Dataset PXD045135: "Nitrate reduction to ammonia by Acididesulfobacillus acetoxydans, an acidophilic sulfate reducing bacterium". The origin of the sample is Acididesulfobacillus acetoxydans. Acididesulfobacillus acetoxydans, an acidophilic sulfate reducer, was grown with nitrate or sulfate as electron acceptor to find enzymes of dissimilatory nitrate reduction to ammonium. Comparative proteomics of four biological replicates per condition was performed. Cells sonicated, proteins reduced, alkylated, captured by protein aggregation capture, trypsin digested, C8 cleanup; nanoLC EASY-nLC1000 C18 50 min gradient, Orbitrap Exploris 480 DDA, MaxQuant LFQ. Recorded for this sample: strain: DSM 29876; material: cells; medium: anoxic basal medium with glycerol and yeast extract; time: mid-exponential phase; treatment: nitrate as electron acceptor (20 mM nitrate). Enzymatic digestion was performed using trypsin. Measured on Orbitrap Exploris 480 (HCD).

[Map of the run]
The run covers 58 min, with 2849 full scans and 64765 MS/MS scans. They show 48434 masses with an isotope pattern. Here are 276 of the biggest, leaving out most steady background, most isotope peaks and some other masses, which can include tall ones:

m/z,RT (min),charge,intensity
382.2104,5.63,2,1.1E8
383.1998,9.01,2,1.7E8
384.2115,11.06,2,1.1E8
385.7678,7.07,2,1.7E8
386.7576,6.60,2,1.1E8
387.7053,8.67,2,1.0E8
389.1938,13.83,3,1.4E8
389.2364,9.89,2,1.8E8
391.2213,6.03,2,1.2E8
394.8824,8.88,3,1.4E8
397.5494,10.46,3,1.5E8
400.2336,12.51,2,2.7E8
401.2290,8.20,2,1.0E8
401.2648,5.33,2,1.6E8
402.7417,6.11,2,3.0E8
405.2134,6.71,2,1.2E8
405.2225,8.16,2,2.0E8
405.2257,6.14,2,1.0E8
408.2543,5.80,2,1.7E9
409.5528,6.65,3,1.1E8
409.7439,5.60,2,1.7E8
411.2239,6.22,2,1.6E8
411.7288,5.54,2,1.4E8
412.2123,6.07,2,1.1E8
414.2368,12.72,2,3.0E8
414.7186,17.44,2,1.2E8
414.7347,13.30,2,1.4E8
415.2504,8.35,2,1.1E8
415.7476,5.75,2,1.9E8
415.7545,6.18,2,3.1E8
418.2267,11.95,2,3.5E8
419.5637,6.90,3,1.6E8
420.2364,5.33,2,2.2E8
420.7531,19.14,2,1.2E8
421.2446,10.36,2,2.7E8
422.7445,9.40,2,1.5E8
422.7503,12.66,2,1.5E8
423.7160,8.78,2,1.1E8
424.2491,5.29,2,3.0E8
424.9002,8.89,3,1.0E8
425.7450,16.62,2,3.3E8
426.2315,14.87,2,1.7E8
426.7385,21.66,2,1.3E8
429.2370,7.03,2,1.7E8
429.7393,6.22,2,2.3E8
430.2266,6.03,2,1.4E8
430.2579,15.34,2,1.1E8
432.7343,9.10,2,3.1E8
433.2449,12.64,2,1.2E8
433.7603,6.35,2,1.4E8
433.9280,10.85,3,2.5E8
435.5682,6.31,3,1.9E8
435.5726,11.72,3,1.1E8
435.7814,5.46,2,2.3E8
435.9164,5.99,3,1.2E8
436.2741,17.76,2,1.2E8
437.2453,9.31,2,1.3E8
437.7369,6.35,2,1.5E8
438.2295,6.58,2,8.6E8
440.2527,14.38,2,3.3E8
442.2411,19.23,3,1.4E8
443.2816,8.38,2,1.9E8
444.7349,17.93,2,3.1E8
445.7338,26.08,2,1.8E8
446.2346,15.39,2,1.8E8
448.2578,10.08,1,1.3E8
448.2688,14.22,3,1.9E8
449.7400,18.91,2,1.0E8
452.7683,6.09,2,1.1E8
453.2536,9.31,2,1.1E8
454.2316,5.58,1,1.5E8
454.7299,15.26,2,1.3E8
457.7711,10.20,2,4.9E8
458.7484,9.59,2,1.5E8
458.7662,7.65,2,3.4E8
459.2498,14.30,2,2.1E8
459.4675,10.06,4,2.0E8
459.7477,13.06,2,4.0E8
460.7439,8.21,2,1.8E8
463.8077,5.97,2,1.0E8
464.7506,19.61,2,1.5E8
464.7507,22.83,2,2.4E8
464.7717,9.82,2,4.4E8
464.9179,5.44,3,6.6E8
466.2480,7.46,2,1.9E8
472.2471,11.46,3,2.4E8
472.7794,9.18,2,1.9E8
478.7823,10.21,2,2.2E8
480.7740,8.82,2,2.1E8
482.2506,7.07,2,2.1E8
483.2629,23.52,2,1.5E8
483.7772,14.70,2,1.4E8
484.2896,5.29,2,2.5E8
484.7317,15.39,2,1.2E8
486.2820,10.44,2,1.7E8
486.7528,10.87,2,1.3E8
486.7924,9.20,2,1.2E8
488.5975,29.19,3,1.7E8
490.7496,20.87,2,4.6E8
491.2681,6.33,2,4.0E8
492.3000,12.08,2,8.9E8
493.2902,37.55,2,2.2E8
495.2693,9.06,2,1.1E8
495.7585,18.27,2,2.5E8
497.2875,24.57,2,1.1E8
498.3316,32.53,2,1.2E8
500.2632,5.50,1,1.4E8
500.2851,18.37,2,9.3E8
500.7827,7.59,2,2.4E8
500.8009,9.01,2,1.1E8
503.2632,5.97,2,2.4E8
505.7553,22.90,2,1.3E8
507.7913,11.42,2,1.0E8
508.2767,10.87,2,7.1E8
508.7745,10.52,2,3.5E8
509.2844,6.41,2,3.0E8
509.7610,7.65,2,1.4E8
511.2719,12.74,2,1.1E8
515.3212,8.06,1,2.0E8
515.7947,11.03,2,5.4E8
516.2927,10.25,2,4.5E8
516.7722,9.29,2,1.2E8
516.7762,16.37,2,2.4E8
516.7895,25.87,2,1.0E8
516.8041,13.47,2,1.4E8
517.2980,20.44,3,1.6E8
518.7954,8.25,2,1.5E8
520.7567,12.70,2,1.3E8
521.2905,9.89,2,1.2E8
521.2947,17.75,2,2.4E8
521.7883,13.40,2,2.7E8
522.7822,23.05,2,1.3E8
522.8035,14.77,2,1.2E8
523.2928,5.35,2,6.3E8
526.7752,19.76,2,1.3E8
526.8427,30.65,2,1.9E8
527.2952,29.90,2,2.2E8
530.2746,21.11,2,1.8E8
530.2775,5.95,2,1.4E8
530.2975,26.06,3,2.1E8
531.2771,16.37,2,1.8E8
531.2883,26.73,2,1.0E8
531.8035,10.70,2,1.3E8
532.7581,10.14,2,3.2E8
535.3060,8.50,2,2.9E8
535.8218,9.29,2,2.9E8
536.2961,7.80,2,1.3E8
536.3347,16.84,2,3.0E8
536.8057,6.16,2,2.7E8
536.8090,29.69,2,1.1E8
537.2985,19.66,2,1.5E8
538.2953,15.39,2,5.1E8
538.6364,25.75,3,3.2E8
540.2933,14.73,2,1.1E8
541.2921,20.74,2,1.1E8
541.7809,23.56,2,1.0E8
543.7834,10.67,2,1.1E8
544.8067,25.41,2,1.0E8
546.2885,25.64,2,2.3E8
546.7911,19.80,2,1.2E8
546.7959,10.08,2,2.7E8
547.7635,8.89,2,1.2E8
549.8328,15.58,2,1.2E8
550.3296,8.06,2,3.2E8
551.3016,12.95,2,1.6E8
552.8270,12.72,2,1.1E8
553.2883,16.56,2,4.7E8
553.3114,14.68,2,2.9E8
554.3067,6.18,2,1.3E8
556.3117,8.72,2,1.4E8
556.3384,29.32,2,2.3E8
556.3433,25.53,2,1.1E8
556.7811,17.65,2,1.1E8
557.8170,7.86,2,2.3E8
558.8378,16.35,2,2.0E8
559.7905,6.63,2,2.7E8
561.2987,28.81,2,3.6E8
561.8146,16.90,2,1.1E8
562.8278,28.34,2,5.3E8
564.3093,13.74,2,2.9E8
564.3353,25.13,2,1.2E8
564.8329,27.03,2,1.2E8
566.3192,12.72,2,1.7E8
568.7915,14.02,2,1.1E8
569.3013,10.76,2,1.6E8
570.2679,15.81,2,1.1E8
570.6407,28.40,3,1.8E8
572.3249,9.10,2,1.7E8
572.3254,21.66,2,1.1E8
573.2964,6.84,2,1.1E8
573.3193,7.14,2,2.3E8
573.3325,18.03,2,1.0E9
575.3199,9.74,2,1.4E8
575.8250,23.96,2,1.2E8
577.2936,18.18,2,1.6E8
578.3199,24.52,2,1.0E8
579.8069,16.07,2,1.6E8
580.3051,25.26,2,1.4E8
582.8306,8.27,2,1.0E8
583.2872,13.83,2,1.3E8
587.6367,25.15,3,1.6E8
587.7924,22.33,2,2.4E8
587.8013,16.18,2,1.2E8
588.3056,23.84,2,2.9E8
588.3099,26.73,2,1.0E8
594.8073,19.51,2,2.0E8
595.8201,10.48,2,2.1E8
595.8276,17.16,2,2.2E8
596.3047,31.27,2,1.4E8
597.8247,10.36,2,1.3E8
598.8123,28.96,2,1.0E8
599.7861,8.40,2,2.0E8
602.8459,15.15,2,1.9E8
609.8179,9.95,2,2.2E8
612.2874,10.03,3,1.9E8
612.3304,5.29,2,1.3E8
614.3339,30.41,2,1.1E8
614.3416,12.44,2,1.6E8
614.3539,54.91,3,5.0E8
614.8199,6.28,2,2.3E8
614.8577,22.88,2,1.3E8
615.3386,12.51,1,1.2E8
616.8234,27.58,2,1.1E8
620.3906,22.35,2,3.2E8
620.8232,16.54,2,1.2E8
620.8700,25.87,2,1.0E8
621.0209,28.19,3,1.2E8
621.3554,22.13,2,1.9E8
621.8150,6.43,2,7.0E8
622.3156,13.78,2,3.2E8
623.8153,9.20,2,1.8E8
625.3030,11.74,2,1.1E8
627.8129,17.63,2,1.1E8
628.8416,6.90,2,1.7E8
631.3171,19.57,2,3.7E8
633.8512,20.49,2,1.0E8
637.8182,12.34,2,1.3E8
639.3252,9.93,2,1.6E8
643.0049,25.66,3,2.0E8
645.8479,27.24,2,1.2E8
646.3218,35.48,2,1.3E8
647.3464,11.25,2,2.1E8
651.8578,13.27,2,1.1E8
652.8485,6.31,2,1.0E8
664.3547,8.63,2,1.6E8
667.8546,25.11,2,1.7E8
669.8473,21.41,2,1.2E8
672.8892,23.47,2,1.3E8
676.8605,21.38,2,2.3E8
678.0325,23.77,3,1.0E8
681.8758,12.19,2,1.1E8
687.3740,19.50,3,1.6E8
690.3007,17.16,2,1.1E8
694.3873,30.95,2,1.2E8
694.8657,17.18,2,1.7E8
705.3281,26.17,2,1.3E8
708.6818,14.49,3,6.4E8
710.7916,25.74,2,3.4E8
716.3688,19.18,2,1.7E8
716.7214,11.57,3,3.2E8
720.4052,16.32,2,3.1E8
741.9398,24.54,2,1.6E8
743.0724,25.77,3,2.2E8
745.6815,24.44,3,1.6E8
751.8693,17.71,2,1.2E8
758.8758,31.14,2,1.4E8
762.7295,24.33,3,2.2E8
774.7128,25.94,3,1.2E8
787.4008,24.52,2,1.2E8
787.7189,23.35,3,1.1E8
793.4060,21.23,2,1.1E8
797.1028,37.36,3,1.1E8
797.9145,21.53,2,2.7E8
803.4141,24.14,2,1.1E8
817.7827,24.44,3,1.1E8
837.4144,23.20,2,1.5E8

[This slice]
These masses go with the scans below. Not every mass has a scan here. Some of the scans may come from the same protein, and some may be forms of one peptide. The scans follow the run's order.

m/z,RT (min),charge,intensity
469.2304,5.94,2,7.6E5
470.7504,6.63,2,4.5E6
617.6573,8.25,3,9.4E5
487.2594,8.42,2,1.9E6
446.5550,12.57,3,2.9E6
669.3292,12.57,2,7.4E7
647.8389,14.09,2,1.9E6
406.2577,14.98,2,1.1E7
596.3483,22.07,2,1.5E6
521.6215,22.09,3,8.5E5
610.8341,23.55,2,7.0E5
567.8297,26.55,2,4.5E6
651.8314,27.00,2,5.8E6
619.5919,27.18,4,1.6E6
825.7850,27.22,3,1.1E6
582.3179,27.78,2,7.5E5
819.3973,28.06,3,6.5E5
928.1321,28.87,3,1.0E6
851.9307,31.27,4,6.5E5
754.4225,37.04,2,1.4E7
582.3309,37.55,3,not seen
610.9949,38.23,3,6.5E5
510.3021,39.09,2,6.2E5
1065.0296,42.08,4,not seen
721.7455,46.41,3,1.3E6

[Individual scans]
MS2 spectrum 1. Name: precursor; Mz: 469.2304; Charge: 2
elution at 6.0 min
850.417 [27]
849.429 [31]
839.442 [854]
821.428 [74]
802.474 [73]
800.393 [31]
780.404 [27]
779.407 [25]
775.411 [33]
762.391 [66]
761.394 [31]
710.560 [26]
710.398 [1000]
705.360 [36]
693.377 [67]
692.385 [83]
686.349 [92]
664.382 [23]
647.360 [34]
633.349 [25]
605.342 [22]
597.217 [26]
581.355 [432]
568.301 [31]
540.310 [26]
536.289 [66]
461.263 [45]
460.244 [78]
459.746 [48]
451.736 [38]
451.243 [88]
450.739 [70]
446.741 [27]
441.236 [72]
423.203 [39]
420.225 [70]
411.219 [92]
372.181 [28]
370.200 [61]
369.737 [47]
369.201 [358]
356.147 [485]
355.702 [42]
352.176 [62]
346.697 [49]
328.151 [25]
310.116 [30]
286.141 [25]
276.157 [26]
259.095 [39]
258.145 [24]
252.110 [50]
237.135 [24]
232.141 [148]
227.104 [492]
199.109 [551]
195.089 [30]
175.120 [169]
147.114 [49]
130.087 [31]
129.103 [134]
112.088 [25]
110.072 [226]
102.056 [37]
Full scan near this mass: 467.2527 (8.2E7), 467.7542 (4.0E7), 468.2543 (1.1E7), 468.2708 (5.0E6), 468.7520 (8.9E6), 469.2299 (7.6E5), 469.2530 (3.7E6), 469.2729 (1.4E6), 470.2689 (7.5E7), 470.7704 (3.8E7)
Best match: HNPGDEIR (highly likely)
From: ACT domain-containing protein (DEACI_0380, A0A8S0Y3W8)
Explained peaks:
* 102.056 = immonium E
* 110.072 = immonium H
* 112.088 = immonium R-NH3
* 175.120 = y1
* 252.110 = b2
* 286.141 = y5-H2O++
* 686.349 = y6
* 800.393 = y7

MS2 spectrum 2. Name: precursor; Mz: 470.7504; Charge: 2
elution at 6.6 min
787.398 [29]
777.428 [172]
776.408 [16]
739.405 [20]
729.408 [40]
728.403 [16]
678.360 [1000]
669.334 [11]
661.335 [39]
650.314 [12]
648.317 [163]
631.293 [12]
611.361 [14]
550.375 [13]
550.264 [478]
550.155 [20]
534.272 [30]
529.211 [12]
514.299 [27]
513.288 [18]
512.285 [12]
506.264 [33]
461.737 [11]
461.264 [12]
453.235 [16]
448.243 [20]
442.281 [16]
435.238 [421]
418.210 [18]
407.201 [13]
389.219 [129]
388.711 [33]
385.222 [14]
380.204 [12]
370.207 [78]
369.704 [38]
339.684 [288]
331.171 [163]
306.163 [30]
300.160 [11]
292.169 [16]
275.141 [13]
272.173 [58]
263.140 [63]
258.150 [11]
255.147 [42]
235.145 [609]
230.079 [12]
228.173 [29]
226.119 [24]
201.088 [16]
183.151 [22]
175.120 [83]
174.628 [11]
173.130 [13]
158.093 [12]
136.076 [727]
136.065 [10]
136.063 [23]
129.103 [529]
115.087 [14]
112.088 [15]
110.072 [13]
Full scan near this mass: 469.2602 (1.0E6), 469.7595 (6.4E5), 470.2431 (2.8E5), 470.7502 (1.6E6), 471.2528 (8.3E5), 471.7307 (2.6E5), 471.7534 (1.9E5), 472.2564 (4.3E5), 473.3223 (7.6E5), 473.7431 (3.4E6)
Best match: YVKDYPR (almost certain)
From: ABC transporter (DEACI_0863, A0A8S0WWD9)
Explained peaks:
* 112.088 = immonium R-NH3
* 136.076 = immonium Y
* 158.093 = y1-NH3
* 175.120 = y1
* 228.173 = int(VK)
* 235.145 = a2
* 255.147 = y2-NH3
* 263.140 = b2
* 272.173 = y2
* 331.171 = y5-NH3++
* 339.684 = y5++
* 389.219 = y6++
* 418.210 = y3-NH3
* 435.238 = y3
* 506.264 = b4
* 550.264 = y4
* 661.335 = y5-NH3
* 669.334 = b5
* 678.360 = y5
* 777.428 = y6

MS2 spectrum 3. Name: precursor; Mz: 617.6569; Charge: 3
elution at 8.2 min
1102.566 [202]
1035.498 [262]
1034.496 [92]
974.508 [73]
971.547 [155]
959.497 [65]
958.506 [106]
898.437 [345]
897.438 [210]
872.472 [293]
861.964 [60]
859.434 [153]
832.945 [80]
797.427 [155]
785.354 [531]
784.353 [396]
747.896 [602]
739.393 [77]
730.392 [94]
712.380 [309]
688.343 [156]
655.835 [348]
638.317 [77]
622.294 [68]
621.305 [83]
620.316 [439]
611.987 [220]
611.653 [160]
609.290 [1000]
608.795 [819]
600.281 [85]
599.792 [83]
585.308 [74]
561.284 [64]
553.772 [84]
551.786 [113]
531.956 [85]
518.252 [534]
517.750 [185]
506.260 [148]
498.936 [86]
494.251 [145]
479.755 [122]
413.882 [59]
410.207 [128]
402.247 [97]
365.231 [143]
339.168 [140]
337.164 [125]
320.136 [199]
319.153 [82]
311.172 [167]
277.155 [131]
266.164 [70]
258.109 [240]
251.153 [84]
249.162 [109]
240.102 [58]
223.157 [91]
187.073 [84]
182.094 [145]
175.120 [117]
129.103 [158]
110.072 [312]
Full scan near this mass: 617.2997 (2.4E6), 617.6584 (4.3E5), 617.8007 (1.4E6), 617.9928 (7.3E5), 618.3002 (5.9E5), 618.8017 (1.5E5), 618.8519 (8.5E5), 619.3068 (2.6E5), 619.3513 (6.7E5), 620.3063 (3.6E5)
Best match: EGAVAIAHGATGKGNDQVR (almost certain)
From: Argininosuccinate synthase (argG, A0A8S0VW08)
Explained peaks:
* 110.072 = immonium H
* 175.120 = y1
* 187.073 = b2
* 240.102 = b3-H2O
* 258.109 = b3
* 339.168 = b4-H2O
* 402.247 = y3
* 410.207 = b5-H2O
* 531.956 = y16+++
* 551.786 = y11++
* 611.653 = p-H2O+++
* 611.987 = p-NH3+++
* 620.316 = y12++
* 655.835 = y13++
* 688.343 = y6
* 712.380 = y14++
* 747.896 = y15++
* 797.427 = y16++
* 832.945 = y17++
* 974.508 = y9
* 1102.566 = y11
Probably co-isolated: QAHIYDETTR (2+, m/z 617.30): b3 337.164, y4 506.260, y6 784.353, y7 897.438, y8 1034.496

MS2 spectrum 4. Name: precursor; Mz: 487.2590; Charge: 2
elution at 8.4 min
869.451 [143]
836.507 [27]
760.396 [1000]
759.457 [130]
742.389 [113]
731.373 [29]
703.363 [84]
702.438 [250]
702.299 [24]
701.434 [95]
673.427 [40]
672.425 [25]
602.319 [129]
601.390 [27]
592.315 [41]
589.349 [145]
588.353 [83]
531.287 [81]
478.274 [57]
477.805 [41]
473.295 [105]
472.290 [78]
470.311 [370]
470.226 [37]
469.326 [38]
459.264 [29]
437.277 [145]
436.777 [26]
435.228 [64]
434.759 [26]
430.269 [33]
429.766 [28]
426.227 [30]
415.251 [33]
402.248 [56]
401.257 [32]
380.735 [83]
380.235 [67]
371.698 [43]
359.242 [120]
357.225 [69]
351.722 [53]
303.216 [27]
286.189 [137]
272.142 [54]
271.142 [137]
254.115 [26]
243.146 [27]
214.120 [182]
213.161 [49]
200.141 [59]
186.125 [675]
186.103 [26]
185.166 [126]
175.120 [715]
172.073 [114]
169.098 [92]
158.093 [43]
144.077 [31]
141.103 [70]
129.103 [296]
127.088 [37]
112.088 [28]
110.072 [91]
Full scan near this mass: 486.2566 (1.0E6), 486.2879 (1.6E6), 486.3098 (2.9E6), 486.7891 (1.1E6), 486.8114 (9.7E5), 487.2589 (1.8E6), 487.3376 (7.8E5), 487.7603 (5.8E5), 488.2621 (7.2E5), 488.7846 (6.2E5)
Best match: NVGTAEINR (almost certain)
From: ABC transporter (DEACI_0863, A0A8S0WWD9)
Explained peaks:
* 112.088 = immonium R-NH3
* 158.093 = y1-NH3
* 175.120 = y1
* 186.125 = a2
* 214.120 = b2
* 243.146 = a3
* 254.115 = b3-NH3
* 271.142 = b3
* 371.698 = y7-H2O++
* 402.248 = y3
* 531.287 = y4
* 602.319 = y5
* 703.363 = y6
* 742.389 = y7-H2O
* 760.396 = y7

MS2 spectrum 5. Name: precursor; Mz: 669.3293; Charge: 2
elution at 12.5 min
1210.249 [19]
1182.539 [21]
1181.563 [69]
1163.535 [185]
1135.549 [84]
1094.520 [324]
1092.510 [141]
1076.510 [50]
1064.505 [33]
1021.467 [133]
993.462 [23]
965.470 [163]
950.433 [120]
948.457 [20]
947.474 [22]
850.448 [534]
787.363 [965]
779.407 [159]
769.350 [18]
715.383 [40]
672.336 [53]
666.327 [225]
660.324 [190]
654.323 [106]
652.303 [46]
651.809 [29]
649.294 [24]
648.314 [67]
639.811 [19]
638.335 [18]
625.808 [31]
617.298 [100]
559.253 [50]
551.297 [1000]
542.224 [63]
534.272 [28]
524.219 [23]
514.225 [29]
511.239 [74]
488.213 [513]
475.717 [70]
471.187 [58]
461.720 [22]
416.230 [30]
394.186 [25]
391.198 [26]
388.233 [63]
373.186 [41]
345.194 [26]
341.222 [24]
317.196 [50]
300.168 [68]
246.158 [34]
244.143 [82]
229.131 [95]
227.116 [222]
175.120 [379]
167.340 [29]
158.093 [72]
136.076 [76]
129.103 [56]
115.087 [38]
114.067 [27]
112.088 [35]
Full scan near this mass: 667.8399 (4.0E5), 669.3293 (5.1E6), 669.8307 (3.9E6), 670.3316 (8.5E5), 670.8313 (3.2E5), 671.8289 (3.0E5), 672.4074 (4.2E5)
Best match: SREDAIDYAAAR (almost certain)
From: Argininosuccinate synthase (argG, A0A8S0VW08)
Explained peaks:
* 112.088 = immonium R-NH3
* 136.076 = immonium Y
* 158.093 = y1-NH3
* 175.120 = y1
* 227.116 = b2-NH3
* 229.131 = y2-NH3
* 244.143 = b2
* 246.158 = y2
* 300.168 = y3-NH3
* 317.196 = y3
* 345.194 = a3
* 373.186 = b3
* 388.233 = y4
* 394.186 = b7++
* 471.187 = b4-NH3
* 475.717 = b8++
* 488.213 = b4
* 511.239 = b9++
* 534.272 = y5-NH3
* 542.224 = b5-NH3
* 551.297 = y5
* 559.253 = b5
* 617.298 = y11-NH3++
* 625.808 = y11++
* 648.314 = y6-H2O
* 649.294 = y6-NH3
* 654.323 = b6-H2O
* 660.324 = p-H2O++
* 666.327 = y6
* 672.336 = b6
* 769.350 = b7-H2O
* 779.407 = y7
* 787.363 = b7
* 850.448 = y8
* 947.474 = y9-H2O
* 948.457 = y9-NH3
* 950.433 = b8
* 965.470 = y9
* 1021.467 = b9
* 1064.505 = a10
* 1076.510 = y10-H2O
* 1092.510 = b10
* 1094.520 = y10
* 1135.549 = a11
* 1163.535 = b11

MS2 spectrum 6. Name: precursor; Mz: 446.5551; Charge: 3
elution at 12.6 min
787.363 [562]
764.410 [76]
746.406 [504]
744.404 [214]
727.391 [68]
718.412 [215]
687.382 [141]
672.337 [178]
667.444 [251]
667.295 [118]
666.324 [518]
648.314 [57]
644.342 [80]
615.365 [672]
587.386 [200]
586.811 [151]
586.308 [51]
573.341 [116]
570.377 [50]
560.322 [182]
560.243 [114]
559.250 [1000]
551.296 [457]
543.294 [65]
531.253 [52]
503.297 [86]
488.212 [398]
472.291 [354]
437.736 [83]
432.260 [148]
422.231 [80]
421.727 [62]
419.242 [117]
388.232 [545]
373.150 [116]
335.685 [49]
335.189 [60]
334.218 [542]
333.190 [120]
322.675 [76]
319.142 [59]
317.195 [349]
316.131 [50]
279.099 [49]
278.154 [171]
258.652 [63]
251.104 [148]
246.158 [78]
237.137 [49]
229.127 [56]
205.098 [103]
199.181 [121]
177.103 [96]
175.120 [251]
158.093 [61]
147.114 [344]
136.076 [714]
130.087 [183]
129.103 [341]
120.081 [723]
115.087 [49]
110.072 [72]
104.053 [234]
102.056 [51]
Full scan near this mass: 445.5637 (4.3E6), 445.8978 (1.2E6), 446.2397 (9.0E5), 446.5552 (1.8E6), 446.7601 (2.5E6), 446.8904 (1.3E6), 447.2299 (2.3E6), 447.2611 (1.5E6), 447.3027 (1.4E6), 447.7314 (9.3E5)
The same neutral mass as scan 5, at another charge and at about the same time. The peaks in common include that scan's b6, b7, y1, y2, y3, y4, y5 and y6.
Best match: SREDAIDYAAAR (almost certain)
From: Argininosuccinate synthase (argG, A0A8S0VW08)
Explained peaks:
* 102.056 = immonium E
* 136.076 = immonium Y
* 158.093 = y1-NH3
* 175.120 = y1
* 246.158 = y2
* 317.195 = y3
* 388.232 = y4
* 488.212 = b4
* 531.253 = a5
* 551.296 = y5
* 559.250 = b5
* 644.342 = a6
* 648.314 = y6-H2O
* 666.324 = y6
* 672.337 = b6
* 787.363 = b7
Probably co-isolated: EGFGAVSAR (2+, m/z 447.23): y3 333.190, y4 432.260, y5 503.297, y6 560.322, y8 764.410

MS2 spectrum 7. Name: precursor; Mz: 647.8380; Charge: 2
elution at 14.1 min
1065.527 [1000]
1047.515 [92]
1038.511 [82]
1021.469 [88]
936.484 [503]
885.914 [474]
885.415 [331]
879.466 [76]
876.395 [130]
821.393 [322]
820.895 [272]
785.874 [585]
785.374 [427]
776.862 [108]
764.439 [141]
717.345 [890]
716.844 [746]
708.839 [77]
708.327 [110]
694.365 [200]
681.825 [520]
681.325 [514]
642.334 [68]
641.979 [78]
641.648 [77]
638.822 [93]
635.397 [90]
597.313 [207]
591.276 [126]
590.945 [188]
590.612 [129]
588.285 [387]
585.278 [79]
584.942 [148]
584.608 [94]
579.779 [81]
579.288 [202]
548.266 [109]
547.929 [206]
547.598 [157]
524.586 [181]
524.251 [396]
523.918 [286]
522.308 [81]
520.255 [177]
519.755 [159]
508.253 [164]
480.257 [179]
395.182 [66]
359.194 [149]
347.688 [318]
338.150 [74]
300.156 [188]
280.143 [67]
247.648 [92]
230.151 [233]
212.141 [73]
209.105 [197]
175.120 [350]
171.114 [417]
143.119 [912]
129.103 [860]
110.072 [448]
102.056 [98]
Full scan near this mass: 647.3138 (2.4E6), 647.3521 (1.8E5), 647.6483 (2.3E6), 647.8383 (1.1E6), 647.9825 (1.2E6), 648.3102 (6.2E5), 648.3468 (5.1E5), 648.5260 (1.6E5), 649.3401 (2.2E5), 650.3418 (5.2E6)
Best match: TKEGDEILYAR (almost certain)
From: Citrate lyase beta subunit-like (DEACI_2622, A0A8S0WZH4)
Explained peaks:
* 102.056 = immonium E
* 175.120 = y1
* 212.141 = b2-H2O
* 230.151 = b2
* 359.194 = b3
* 522.308 = y4
* 597.313 = y10++
* 635.397 = y5
* 764.439 = y6
* 879.466 = y7
* 936.484 = y8
* 1047.515 = y9-H2O
* 1065.527 = y9
Probably co-isolated: GIEAHAWHGATDAEYRR (3+, m/z 647.31): b2 171.114, b3 300.156, b5 508.253, b6 579.288, y5 694.365

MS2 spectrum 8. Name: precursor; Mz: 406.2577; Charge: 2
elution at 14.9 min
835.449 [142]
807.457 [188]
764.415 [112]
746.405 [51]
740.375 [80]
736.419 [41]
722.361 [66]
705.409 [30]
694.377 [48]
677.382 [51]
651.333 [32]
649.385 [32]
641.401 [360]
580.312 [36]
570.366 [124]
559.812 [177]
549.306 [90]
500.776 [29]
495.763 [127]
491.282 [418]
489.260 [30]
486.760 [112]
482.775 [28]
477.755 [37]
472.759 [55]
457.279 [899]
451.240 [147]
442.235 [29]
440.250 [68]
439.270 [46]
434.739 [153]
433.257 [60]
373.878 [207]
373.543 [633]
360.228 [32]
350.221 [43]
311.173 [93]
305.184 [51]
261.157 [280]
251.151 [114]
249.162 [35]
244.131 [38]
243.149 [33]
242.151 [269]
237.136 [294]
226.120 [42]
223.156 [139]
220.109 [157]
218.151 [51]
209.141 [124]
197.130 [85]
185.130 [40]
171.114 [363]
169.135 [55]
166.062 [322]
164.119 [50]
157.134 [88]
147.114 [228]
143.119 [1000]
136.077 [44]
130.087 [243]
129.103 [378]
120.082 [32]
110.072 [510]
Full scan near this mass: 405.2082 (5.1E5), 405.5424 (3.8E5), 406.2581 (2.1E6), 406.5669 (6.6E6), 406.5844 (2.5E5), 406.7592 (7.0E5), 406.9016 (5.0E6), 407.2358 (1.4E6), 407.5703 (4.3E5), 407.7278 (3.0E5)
Best match: GIAIPVNK (almost certain)
From: Argininosuccinate synthase (argG, A0A8S0VW08)
Explained peaks:
* 129.103 = y1-H2O
* 130.087 = y1-NH3
* 143.119 = a2
* 147.114 = y1
* 171.114 = b2
* 242.151 = b3
* 244.131 = y2-NH3
* 261.157 = y2
* 311.173 = int(PVN)
* 360.228 = y3
* 439.270 = y4-H2O
* 440.250 = y4-NH3
* 457.279 = y4
* 570.366 = y5
* 641.401 = y6
Probably co-isolated: VHLYRPFSAK (3+, m/z 406.57): y2 218.151, b2 237.136, y3 305.184, b3 350.221, y5 549.306, y6 705.409

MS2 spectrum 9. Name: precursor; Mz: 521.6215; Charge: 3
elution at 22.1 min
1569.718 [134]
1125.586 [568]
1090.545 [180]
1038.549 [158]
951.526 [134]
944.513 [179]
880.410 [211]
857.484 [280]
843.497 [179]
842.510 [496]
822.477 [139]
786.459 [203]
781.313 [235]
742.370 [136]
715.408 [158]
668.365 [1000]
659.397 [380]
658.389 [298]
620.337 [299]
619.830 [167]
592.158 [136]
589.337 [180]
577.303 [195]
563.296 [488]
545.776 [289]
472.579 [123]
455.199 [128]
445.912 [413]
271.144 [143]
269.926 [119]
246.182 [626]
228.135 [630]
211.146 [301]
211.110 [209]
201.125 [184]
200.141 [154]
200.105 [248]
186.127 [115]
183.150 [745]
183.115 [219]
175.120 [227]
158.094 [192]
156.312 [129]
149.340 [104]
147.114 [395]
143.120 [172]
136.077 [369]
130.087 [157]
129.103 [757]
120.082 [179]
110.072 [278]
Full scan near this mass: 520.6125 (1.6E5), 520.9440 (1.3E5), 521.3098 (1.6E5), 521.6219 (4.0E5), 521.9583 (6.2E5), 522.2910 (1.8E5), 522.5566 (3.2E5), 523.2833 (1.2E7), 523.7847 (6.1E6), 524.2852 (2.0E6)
Best match: INPLSSEYGLKDVK (almost certain)
From: Citrate lyase beta subunit-like (DEACI_2622, A0A8S0WZH4)
Explained peaks:
* 129.103 = y1-H2O
* 130.087 = y1-NH3
* 136.077 = immonium Y
* 147.114 = y1
* 200.141 = a2
* 211.110 = b2-NH3
* 228.135 = b2
* 246.182 = y2
* 445.912 = y12+++
* 563.296 = y10++
* 619.830 = y11++
* 668.365 = y12++
* 822.477 = y7
* 951.526 = y8
* 1038.549 = y9
* 1125.586 = y10

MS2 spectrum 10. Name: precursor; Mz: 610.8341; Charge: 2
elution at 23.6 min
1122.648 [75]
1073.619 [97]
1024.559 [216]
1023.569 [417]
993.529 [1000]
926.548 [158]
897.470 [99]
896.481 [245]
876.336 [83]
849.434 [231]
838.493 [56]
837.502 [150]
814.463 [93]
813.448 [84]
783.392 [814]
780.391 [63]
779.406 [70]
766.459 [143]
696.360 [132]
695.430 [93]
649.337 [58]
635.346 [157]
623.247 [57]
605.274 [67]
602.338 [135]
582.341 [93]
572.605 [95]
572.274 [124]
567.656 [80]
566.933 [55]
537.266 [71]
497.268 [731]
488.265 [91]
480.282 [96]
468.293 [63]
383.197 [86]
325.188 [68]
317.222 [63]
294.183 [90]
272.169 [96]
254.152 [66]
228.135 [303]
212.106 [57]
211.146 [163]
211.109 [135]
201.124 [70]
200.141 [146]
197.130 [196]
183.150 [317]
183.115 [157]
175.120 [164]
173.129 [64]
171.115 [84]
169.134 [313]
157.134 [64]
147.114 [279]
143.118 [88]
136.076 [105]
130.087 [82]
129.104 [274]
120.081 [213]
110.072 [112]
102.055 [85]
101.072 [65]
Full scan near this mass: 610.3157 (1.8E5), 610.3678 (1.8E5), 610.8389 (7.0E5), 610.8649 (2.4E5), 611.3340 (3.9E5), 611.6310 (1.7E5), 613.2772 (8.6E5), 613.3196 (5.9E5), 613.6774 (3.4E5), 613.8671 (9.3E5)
Against scan 9, this peptide measures about 342.19 Da lighter. The peaks in common include that scan's b2 and y1. Shifted by that mass, divided by the ion's charge: that scan's y7 to 480.282 (y4 here), y9 to 696.360 (y6 here), y10 to 783.392 (y7 here), y12++ to 497.268 (y9++ here).
Best match: INPLSSEYGLK (almost certain)
From: Citrate lyase beta subunit-like (DEACI_2622, A0A8S0WZH4)
Explained peaks:
* 102.055 = immonium E
* 129.104 = y1-H2O
* 130.087 = y1-NH3
* 136.076 = immonium Y
* 143.118 = int(GL-CO)
* 147.114 = y1
* 171.115 = int(GL)
* 173.129 = int(LS-CO)
* 183.115 = int(LS-H2O)
* 183.150 = int(PL-CO)
* 200.141 = a2
* 201.124 = int(LS)
* 211.109 = b2-NH3
* 211.146 = int(PL)
* 212.106 = int(NP)
* 228.135 = b2
* 317.222 = y3
* 325.188 = b3
* 383.197 = y7-H2O++
* 480.282 = y4
* 488.265 = y9-H2O++
* 497.268 = y9++
* 696.360 = y6
* 783.392 = y7
* 896.481 = y8
* 993.529 = y9

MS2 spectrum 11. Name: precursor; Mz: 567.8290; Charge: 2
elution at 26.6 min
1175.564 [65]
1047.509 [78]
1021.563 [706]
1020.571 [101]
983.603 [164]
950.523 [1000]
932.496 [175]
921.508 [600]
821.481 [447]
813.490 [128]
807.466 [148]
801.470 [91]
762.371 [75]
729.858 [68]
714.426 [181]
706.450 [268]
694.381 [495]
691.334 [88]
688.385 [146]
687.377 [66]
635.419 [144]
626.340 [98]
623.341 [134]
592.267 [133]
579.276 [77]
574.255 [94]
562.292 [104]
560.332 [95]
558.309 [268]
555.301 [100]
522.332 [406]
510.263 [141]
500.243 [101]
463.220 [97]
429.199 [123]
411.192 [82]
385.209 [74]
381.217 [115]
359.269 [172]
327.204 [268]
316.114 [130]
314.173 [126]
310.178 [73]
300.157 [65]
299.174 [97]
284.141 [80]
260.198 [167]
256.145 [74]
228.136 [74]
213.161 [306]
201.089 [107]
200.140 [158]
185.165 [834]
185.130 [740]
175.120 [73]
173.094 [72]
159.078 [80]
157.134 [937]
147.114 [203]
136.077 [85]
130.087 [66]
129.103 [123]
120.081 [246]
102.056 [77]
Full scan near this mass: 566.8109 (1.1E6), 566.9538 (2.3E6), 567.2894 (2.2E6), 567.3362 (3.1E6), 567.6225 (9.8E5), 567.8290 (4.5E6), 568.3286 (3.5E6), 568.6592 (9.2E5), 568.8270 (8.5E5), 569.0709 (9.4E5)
Best match: LAEDAIYVLK (almost certain)
From: ABC transporter (DEACI_0863, A0A8S0WWD9)
Explained peaks:
* 102.056 = immonium E
* 129.103 = y1-H2O
* 130.087 = y1-NH3
* 136.077 = immonium Y
* 147.114 = y1
* 157.134 = a2
* 173.094 = int(AE-CO)
* 185.130 = b2
* 201.089 = int(AE)
* 260.198 = y2
* 300.157 = int(DAI)
* 314.173 = b3
* 316.114 = int(AED)
* 359.269 = y3
* 411.192 = b4-H2O
* 429.199 = b4
* 463.220 = int(DAIY)
* 500.243 = b5
* 522.332 = y4
* 635.419 = y5
* 706.450 = y6
* 821.481 = y7
* 950.523 = y8
* 1021.563 = y9
Probably co-isolated: LVNIAIEAYK (2+, m/z 567.33): b2 213.161, y2 310.178, b3 327.204, y3 381.217, y4 510.263, y5 623.341, y6 694.381, y7 807.466, y8 921.508

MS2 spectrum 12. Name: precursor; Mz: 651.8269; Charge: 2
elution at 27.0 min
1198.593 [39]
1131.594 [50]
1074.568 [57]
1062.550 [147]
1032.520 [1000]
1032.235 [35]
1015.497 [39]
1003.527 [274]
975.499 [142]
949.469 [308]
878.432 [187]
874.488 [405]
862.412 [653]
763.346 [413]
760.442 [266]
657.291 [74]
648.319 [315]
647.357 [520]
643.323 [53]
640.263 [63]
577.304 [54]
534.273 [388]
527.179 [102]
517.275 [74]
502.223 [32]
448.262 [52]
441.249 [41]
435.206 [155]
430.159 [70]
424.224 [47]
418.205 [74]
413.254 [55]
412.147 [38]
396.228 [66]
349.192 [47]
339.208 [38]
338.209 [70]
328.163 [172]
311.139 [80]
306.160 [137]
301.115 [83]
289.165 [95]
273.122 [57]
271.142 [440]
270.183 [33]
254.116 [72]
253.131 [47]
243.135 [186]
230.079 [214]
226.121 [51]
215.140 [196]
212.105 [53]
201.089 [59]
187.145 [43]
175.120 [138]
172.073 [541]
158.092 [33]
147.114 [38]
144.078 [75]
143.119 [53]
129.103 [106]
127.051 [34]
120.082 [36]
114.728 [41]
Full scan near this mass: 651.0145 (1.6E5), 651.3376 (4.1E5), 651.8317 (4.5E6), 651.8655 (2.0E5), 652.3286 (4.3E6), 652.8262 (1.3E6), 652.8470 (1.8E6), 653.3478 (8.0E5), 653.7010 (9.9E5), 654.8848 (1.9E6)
Best match: NGVGIVDMVENR (highly likely)
From: Argininosuccinate synthase (argG, A0A8S0VW08)
Explained peaks:
* 144.078 = a2
* 158.092 = y1-NH3
* 172.073 = b2
* 175.120 = y1
* 253.131 = b3-H2O
* 254.116 = b3-NH3
* 270.183 = int(VGI)
* 271.142 = b3
* 289.165 = y2
* 311.139 = b4-NH3
* 328.163 = b4
* 413.254 = a5
* 418.205 = y3
* 424.224 = b5-NH3
* 441.249 = b5
* 517.275 = y4
* 643.323 = p-NH3++
* 648.319 = y5
* 763.346 = y6
* 862.412 = y7
* 975.499 = y8
* 1015.497 = y9-NH3
* 1032.520 = y9
* 1131.594 = y10
Probably co-isolated: GGDAENLIVEMR (2+, m/z 652.32): b3 230.079, b4 301.115, y2 306.160, b5 430.159, y3 435.206, y4 534.273, y5 647.357, b7 657.291, y6 760.442, y7 874.488, y8 1003.527, y9 1074.568

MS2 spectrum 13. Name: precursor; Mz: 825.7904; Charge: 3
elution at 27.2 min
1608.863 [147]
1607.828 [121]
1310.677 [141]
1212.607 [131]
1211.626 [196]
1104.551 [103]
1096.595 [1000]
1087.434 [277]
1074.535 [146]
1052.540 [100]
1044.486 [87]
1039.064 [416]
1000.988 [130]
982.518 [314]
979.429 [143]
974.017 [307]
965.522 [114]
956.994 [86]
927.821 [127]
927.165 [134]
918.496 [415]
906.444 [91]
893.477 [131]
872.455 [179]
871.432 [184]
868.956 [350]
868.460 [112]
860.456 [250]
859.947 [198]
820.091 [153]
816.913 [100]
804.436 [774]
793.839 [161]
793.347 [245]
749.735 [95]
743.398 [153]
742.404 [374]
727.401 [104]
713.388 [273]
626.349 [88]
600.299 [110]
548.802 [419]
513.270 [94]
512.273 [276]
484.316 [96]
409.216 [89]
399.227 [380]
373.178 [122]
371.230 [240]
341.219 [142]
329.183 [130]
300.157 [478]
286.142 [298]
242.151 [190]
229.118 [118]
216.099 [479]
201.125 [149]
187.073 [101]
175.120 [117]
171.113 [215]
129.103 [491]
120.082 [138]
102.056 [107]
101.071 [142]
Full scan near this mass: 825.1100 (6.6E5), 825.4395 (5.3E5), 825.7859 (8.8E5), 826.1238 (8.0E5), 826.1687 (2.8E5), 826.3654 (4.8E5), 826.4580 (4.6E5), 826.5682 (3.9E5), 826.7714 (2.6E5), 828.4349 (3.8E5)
Best match: IGEVLQVEPSIVDPKEPVHFSR (almost certain)
From: ABC transporter (DEACI_0863, A0A8S0WWD9)
Explained peaks:
* 101.071 = immonium Q
* 102.056 = immonium E
* 120.082 = immonium F
* 171.113 = b2
* 175.120 = y1
* 187.073 = int(GE)
* 201.125 = int(SI)
* 229.118 = int(EV)
* 242.151 = int(LQ)
* 286.142 = int(GEV)
* 300.157 = b3
* 341.219 = int(VLQ)
* 371.230 = a4
* 399.227 = b4
* 409.216 = y3
* 512.273 = int(PSIVD)
* 548.802 = y9++
* 742.404 = y6
* 804.436 = y14++
* 859.947 = y15-H2O++
* 860.456 = y15-H2O++ 13C
* 868.956 = y15++
* 918.496 = y16++
* 965.522 = b9
* 974.017 = y17-NH3++
* 982.518 = y17++
* 1039.064 = y18++
* 1096.595 = y9
* 1211.626 = y10
* 1310.677 = y11

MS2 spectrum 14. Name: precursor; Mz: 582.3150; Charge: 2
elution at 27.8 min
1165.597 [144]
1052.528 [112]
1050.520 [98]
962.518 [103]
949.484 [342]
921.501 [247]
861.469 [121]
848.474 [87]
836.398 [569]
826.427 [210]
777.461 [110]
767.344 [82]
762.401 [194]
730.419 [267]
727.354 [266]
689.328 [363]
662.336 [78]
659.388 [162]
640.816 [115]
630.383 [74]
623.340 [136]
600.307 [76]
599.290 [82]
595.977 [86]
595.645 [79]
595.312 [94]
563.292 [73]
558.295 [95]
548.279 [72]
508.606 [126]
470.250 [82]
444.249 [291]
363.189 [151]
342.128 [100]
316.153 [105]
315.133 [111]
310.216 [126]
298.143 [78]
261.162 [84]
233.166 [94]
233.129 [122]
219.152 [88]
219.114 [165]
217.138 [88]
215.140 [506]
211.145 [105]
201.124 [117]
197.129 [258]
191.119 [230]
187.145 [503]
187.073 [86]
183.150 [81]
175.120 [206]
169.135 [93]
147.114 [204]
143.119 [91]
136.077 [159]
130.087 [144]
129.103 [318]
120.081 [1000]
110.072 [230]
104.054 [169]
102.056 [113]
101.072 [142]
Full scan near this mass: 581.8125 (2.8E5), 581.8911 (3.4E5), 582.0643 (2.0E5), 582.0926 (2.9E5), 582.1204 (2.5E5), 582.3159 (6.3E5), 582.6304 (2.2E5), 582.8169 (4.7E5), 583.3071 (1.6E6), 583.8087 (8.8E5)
Best match: LTLFMNPAEK (almost certain)
From: ABC transporter (DEACI_0863, A0A8S0WWD9)
Explained peaks:
* 102.056 = immonium E
* 104.054 = immonium M
* 120.081 = immonium F
* 129.103 = y1-H2O
* 130.087 = y1-NH3
* 147.114 = y1
* 187.145 = a2
* 197.129 = b2-H2O
* 215.140 = b2
* 233.166 = int(LF-CO)
* 261.162 = int(LF)
* 298.143 = int(PAE)
* 310.216 = b3-H2O
* 444.249 = y4
* 558.295 = y5
* 689.328 = y6
* 836.398 = y7
* 949.484 = y8
* 1050.520 = y9

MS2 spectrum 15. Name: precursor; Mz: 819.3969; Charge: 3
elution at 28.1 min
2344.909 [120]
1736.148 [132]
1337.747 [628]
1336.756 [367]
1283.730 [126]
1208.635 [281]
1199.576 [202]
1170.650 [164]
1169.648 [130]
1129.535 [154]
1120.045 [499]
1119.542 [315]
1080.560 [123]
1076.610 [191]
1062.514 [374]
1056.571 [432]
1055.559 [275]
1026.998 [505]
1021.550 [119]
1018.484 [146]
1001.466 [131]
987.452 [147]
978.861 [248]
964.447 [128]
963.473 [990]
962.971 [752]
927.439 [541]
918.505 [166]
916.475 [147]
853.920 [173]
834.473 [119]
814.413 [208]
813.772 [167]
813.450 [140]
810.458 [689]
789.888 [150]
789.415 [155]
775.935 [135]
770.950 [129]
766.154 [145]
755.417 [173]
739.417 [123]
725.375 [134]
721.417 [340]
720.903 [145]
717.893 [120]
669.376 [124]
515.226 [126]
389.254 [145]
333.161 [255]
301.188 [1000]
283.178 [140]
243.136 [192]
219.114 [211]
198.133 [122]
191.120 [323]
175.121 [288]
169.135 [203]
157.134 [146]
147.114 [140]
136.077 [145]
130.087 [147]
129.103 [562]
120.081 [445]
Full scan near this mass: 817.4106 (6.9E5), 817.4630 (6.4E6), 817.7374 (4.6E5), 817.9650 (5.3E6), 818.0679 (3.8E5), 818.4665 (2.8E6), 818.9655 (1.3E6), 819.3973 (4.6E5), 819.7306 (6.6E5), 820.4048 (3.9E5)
Best match: AFNAQAFEENRFDQANVDLTR (highly likely)
From: ABC transporter (DEACI_0863, A0A8S0WWD9)
Explained peaks:
* 120.081 = immonium F
* 175.121 = y1
* 191.120 = a2
* 219.114 = b2
* 333.161 = b3
* 389.254 = y3
* 515.226 = b5-NH3
* 853.920 = y14++
* 927.439 = y15++
* 962.971 = y16++
* 963.473 = y16++ 13C
* 1018.484 = y17-NH3++
* 1026.998 = y17++
* 1062.514 = y18++
* 1119.542 = y19++
* 1120.045 = y19++ 13C

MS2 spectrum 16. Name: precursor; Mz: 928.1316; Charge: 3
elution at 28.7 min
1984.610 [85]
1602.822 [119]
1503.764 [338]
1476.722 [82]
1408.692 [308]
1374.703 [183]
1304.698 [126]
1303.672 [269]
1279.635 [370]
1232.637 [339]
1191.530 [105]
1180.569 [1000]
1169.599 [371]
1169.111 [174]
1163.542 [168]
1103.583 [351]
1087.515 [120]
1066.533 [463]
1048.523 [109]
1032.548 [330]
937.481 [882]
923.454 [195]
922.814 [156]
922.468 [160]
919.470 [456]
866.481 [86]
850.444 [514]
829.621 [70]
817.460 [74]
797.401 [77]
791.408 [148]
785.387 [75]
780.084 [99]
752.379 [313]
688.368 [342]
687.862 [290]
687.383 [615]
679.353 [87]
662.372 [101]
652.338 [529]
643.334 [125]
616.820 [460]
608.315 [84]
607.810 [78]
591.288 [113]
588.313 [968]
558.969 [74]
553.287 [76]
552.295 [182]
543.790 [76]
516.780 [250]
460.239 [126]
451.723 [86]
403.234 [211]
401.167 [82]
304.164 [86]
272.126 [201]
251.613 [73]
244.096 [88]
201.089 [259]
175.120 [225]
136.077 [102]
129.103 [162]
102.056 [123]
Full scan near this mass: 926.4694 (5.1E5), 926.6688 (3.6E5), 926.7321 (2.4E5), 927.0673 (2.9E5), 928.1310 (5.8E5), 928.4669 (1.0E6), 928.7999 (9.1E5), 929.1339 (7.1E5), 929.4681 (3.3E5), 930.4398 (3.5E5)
Best match: YRLTQEQLAEAAEVNESYVGQVER (almost certain)
From: Cro/C1-type HTH domain profile (DEACI_1313, A0A8S0X4A4)
Explained peaks:
* 102.056 = immonium E
* 136.077 = immonium Y
* 175.120 = y1
* 201.089 = int(AE)
* 244.096 = int(NE)
* 272.126 = int(AEA)
* 304.164 = y2
* 401.167 = int(EAAE)
* 403.234 = y3
* 451.723 = b7-NH3++
* 460.239 = b7++
* 516.780 = b8++
* 543.790 = b9-NH3++
* 552.295 = b9++
* 588.313 = y5
* 607.810 = b10-H2O++
* 608.315 = b10-NH3++
* 616.820 = b10++
* 643.334 = b11-H2O++
* 652.338 = b11++
* 662.372 = b5
* 679.353 = b12-NH3++
* 687.383 = y6
* 687.862 = b12++
* 688.368 = b12++ 13C
* 752.379 = b13++
* 791.408 = b6
* 850.444 = y7
* 919.470 = b7
* 922.468 = p-NH3+++
* 923.454 = b16++
* 937.481 = y8
* 1032.548 = b8
* 1048.523 = y9-H2O
* 1066.533 = y9
* 1103.583 = b9
* 1163.542 = y10-NH3
* 1180.569 = y10
* 1232.637 = b10
* 1279.635 = y11
* 1303.672 = b11
* 1374.703 = b12
* 1408.692 = y12
* 1503.764 = b13
* 1602.822 = b14

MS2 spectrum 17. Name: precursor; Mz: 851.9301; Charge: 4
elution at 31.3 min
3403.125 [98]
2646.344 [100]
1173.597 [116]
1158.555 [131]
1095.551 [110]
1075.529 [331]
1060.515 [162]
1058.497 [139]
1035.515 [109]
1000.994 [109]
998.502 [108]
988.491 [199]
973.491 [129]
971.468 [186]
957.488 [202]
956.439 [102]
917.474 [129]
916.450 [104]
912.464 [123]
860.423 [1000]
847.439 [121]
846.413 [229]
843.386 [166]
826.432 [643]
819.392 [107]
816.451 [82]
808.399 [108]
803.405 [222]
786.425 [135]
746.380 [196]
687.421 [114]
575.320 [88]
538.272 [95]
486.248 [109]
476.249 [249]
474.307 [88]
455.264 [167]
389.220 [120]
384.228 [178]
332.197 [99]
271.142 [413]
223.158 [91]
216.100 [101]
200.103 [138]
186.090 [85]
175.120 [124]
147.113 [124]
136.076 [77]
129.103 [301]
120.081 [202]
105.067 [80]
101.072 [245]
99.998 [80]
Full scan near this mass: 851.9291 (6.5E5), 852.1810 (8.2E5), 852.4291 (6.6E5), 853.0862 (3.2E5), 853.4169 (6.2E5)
Best match: AAQIAQAEEFIAQKPEGFASEISQGGGNVSGGQK (highly likely)
From: ABC transporter (DEACI_0863, A0A8S0WWD9)
Explained peaks:
* 101.072 = immonium Q
* 120.081 = immonium F
* 129.103 = y1-H2O
* 147.113 = y1
* 186.090 = int(QG)
* 200.103 = int(AQ)
* 216.100 = int(SQ)
* 271.142 = b3
* 332.197 = y3
* 384.228 = b4
* 389.220 = y4
* 455.264 = b5
* 476.249 = y5
* 538.272 = y12++
* 575.320 = y6
* 746.380 = y8
* 803.405 = y9
* 847.439 = p-H2O++++
* 860.423 = y10
* 912.464 = b9
* 971.468 = y11-NH3
* 988.491 = y11
* 1035.515 = b20-H2O++
* 1058.497 = y12-NH3
* 1075.529 = y12
* 1173.597 = y24++

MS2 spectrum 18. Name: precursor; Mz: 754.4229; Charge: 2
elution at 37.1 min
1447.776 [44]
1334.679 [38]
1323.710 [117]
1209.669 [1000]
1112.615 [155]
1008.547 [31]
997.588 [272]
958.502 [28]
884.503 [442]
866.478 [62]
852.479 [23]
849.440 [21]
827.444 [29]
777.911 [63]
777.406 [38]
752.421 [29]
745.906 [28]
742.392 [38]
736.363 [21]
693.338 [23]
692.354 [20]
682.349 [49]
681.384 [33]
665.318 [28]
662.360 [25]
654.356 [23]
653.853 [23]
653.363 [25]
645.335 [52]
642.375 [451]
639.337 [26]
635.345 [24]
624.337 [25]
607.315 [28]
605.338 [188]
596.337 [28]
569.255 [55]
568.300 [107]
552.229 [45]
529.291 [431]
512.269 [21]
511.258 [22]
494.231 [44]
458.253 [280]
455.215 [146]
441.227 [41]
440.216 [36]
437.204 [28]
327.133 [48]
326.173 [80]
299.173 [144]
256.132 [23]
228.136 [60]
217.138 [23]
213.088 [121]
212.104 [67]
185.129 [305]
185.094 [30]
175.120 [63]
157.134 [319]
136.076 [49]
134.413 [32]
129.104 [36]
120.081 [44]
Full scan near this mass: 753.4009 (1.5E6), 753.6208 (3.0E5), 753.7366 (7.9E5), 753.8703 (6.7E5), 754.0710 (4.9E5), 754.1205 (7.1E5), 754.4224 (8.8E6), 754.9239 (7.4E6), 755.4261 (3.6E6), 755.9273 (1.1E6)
Best match: ALNPDLEIIAPWR (almost certain)
From: Argininosuccinate synthase (argG, A0A8S0VW08)
Explained peaks:
* 157.134 = a2
* 175.120 = y1
* 185.094 = int(PD-CO)
* 185.129 = b2
* 212.104 = int(NP)
* 213.088 = int(PD)
* 228.136 = int(LN)
* 299.173 = b3
* 326.173 = int(PDL)
* 327.133 = int(NPD)
* 440.216 = int(LNPD)
* 441.227 = y3-NH3
* 455.215 = int(PDLE)
* 458.253 = y3
* 494.231 = b5-NH3
* 511.258 = b5
* 512.269 = y4-NH3
* 529.291 = y4
* 568.300 = int(PDLEI)
* 596.337 = y10-H2O++
* 605.338 = y10++
* 607.315 = b6-NH3
* 624.337 = b6
* 642.375 = y5
* 662.360 = y11++
* 681.384 = int(PDLEII)
* 745.906 = p-NH3++
* 849.440 = b8-NH3
* 884.503 = y7
* 997.588 = y8
* 1112.615 = y9
* 1209.669 = y10
* 1323.710 = y11

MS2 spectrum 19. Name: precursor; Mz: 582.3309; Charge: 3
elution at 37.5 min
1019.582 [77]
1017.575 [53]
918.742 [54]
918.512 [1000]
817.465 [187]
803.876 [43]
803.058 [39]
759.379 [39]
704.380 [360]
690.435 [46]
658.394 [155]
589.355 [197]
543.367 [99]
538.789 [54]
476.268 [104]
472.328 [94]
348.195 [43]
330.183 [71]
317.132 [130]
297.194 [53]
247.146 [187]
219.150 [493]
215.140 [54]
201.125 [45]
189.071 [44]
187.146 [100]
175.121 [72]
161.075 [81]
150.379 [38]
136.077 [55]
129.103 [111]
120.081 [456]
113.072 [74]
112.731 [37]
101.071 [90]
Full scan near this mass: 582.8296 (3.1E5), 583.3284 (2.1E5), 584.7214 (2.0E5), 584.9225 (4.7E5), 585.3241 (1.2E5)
Best match: GMQIPAKTDLFALLAR (highly likely)
From: ABC transporter (DEACI_0863, A0A8S0WWD9)
Explained peaks:
* 101.071 = immonium Q
* 120.081 = immonium F
* 161.075 = a2
* 175.121 = y1
* 189.071 = b2
* 297.194 = int(PAK)
* 317.132 = b3
* 472.328 = y4
* 543.367 = y5
* 658.394 = y12++
* 690.435 = y6
* 1019.582 = y9
Probably co-isolated: FVTLDLMGLR (2+, m/z 582.83): b2 247.146, b3 348.195, y4 476.268, y5 589.355, y6 704.380, y7 817.465, y8 918.512

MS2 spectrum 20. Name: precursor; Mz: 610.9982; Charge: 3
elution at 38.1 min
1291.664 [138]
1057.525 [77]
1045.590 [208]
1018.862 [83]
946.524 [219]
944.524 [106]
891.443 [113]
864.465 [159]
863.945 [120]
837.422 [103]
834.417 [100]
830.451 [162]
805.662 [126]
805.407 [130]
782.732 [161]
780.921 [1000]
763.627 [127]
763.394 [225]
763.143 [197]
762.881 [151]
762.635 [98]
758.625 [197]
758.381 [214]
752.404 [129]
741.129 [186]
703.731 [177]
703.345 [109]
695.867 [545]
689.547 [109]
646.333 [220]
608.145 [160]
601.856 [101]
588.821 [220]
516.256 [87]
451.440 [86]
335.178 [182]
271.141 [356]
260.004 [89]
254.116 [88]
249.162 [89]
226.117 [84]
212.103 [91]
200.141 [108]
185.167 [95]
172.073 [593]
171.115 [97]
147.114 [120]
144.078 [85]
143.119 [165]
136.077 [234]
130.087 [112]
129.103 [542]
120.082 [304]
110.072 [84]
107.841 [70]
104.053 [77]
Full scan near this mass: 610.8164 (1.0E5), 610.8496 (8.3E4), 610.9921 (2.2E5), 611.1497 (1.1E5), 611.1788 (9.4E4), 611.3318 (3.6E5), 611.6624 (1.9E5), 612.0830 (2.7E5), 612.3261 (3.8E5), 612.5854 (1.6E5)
Against scan 12, the neutral mass is about 528.33 Da heavier. Shared peaks include scan 12's b2 and b3. Moved by the same mass: that scan's y3 to 946.524 (y8 here), y4 to 1045.590 (y9 here), y6 to 1291.664 (y11 here).
Best match: NGVGIVDMVENRLVGMK (almost certain)
From: Argininosuccinate synthase (argG, A0A8S0VW08)
Explained peaks:
* 104.053 = immonium M
* 129.103 = y1-H2O
* 130.087 = y1-NH3
* 143.119 = int(GI-CO)
* 144.078 = a2
* 147.114 = y1
* 171.115 = int(GI)
* 172.073 = b2
* 254.116 = b3-NH3
* 271.141 = b3
* 335.178 = y3
* 588.821 = y10++
* 646.333 = y11++
* 695.867 = y12++
* 752.404 = y13++
* 780.921 = y14++
* 830.451 = y15++
* 834.417 = b16-NH3++
* 946.524 = y8
* 1045.590 = y9
* 1291.664 = y11

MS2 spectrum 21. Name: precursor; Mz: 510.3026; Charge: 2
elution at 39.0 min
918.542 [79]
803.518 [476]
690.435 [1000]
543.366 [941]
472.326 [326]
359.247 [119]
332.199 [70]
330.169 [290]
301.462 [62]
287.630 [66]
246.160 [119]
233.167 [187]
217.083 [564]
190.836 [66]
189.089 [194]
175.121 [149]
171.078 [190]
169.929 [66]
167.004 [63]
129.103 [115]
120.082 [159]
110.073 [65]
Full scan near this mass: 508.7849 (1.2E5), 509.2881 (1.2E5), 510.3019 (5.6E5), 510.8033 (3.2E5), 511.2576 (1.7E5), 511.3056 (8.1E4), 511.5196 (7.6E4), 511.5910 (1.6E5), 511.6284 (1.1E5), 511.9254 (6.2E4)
Relative to scan 19, the neutral mass is about 725.38 Da lighter. Recurring here: scan 19's y1, y4, y5 and y6.
Best match: TDLFALLAR (almost certain)
From: ABC transporter (DEACI_0863, A0A8S0WWD9)
Explained peaks:
* 120.082 = immonium F
* 175.121 = y1
* 189.089 = a2
* 217.083 = b2
* 246.160 = y2
* 330.169 = b3
* 332.199 = int(LFA)
* 359.247 = y3
* 472.326 = y4
* 543.366 = y5
* 690.435 = y6
* 803.518 = y7
* 918.542 = y8

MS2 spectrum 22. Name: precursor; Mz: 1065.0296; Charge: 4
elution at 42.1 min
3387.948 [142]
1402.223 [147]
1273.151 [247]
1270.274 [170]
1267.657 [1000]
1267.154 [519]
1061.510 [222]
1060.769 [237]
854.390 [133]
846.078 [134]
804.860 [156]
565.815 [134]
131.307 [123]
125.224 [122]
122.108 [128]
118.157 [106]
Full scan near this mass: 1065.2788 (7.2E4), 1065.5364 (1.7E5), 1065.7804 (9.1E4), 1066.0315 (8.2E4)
Best match: no peptide assigned

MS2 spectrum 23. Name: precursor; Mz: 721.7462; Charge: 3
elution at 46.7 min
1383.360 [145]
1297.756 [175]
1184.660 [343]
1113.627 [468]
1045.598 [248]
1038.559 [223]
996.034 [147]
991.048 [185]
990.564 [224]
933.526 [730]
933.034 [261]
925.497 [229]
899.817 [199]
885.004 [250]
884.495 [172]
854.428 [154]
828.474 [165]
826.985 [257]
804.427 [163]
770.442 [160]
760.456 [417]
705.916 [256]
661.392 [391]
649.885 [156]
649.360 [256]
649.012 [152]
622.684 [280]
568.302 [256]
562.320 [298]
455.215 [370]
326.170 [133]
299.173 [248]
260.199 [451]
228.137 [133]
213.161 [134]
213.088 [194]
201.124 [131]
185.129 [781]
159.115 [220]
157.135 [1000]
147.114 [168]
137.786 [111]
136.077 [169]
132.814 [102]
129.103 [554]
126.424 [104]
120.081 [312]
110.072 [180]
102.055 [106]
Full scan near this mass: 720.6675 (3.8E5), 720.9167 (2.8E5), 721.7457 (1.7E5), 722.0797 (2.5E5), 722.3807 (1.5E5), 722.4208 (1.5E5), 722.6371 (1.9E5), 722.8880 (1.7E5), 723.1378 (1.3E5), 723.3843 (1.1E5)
Relative to scan 18, the neutral mass is about 655.39 Da heavier. Shared peaks include that scan's b2 and b3. Moved by the same mass, divided by the ion's charge: scan 18's y3 to 1113.627 (y8 here), y4 to 1184.660 (y9 here), y5 to 1297.756 (y10 here), y10++ to 933.034 (y15++ here).
Best match: ALNPDLEIIAPWRLWDIK (almost certain)
From: Argininosuccinate synthase (argG, A0A8S0VW08)
Explained peaks:
* 102.055 = immonium E
* 129.103 = y1-H2O
* 147.114 = y1
* 157.135 = a2
* 185.129 = b2
* 260.199 = y2
* 299.173 = b3
* 455.215 = int(PDLE)
* 568.302 = int(PDLEI)
* 705.916 = y11++
* 770.442 = y12++
* 826.985 = y13++
* 884.495 = y14++
* 885.004 = y14++ 13C
* 933.034 = y15++
* 1113.627 = y8
* 1184.660 = y9
* 1297.756 = y10

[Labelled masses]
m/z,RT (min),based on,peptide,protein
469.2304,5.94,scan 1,HNPGDEIR,ACT domain-containing protein (A0A8S0Y3W8)
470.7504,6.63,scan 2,YVKDYPR,ABC transporter (A0A8S0WWD9)
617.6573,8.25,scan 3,EGAVAIAHGATGKGNDQVR,argG
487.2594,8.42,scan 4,NVGTAEINR,ABC transporter (A0A8S0WWD9)
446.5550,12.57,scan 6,SREDAIDYAAAR,argG
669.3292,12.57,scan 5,SREDAIDYAAAR,argG
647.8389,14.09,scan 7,TKEGDEILYAR,Citrate lyase beta subunit-like (A0A8S0WZH4)
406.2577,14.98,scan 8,GIAIPVNK,argG
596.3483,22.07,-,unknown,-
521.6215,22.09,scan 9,INPLSSEYGLKDVK,Citrate lyase beta subunit-like (A0A8S0WZH4)
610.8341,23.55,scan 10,INPLSSEYGLK,Citrate lyase beta subunit-like (A0A8S0WZH4)
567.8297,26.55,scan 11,LAEDAIYVLK,ABC transporter (A0A8S0WWD9)
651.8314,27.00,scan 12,NGVGIVDMVENR,argG
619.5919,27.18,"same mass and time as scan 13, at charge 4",IGEVLQVEPSIVDPKEPVHFSR,ABC transporter (A0A8S0WWD9)
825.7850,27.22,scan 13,IGEVLQVEPSIVDPKEPVHFSR,ABC transporter (A0A8S0WWD9)
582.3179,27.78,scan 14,LTLFMNPAEK,ABC transporter (A0A8S0WWD9)
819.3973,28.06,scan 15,AFNAQAFEENRFDQANVDLTR,ABC transporter (A0A8S0WWD9)
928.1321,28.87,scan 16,YRLTQEQLAEAAEVNESYVGQVER,Cro/C1-type HTH domain profile (A0A8S0X4A4)
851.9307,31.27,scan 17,AAQIAQAEEFIAQKPEGFASEISQGGGNVSGGQK,ABC transporter (A0A8S0WWD9)
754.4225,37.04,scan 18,ALNPDLEIIAPWR,argG
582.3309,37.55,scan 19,GMQIPAKTDLFALLAR,ABC transporter (A0A8S0WWD9)
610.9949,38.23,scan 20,NGVGIVDMVENRLVGMK,argG
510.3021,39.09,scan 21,TDLFALLAR,ABC transporter (A0A8S0WWD9)
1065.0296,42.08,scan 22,unknown,-
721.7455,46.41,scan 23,ALNPDLEIIAPWRLWDIK,argG

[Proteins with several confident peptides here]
- Scans 2, 4, 11, 13, 14, 15, 17, 19 and 21: 9 peptides of ABC transporter (DEACI_0863, A0A8S0WWD9). These scans cover residues 65-74, 94-119, 150-165, 372-392, 471-492 and 608-641 of its 741 residues.
- Scans 3, 5, 6, 8, 12, 18, 20 and 23: 7 peptides of Argininosuccinate synthase (argG, A0A8S0VW08). These scans cover residues 107-125, 132-169 and 250-266 of its 401 residues.
- Scans 7, 9 and 10: 3 peptides of Citrate lyase beta subunit-like (DEACI_2622, A0A8S0WZH4). These scans cover residues 68-81 and 166-176 of its 248 residues.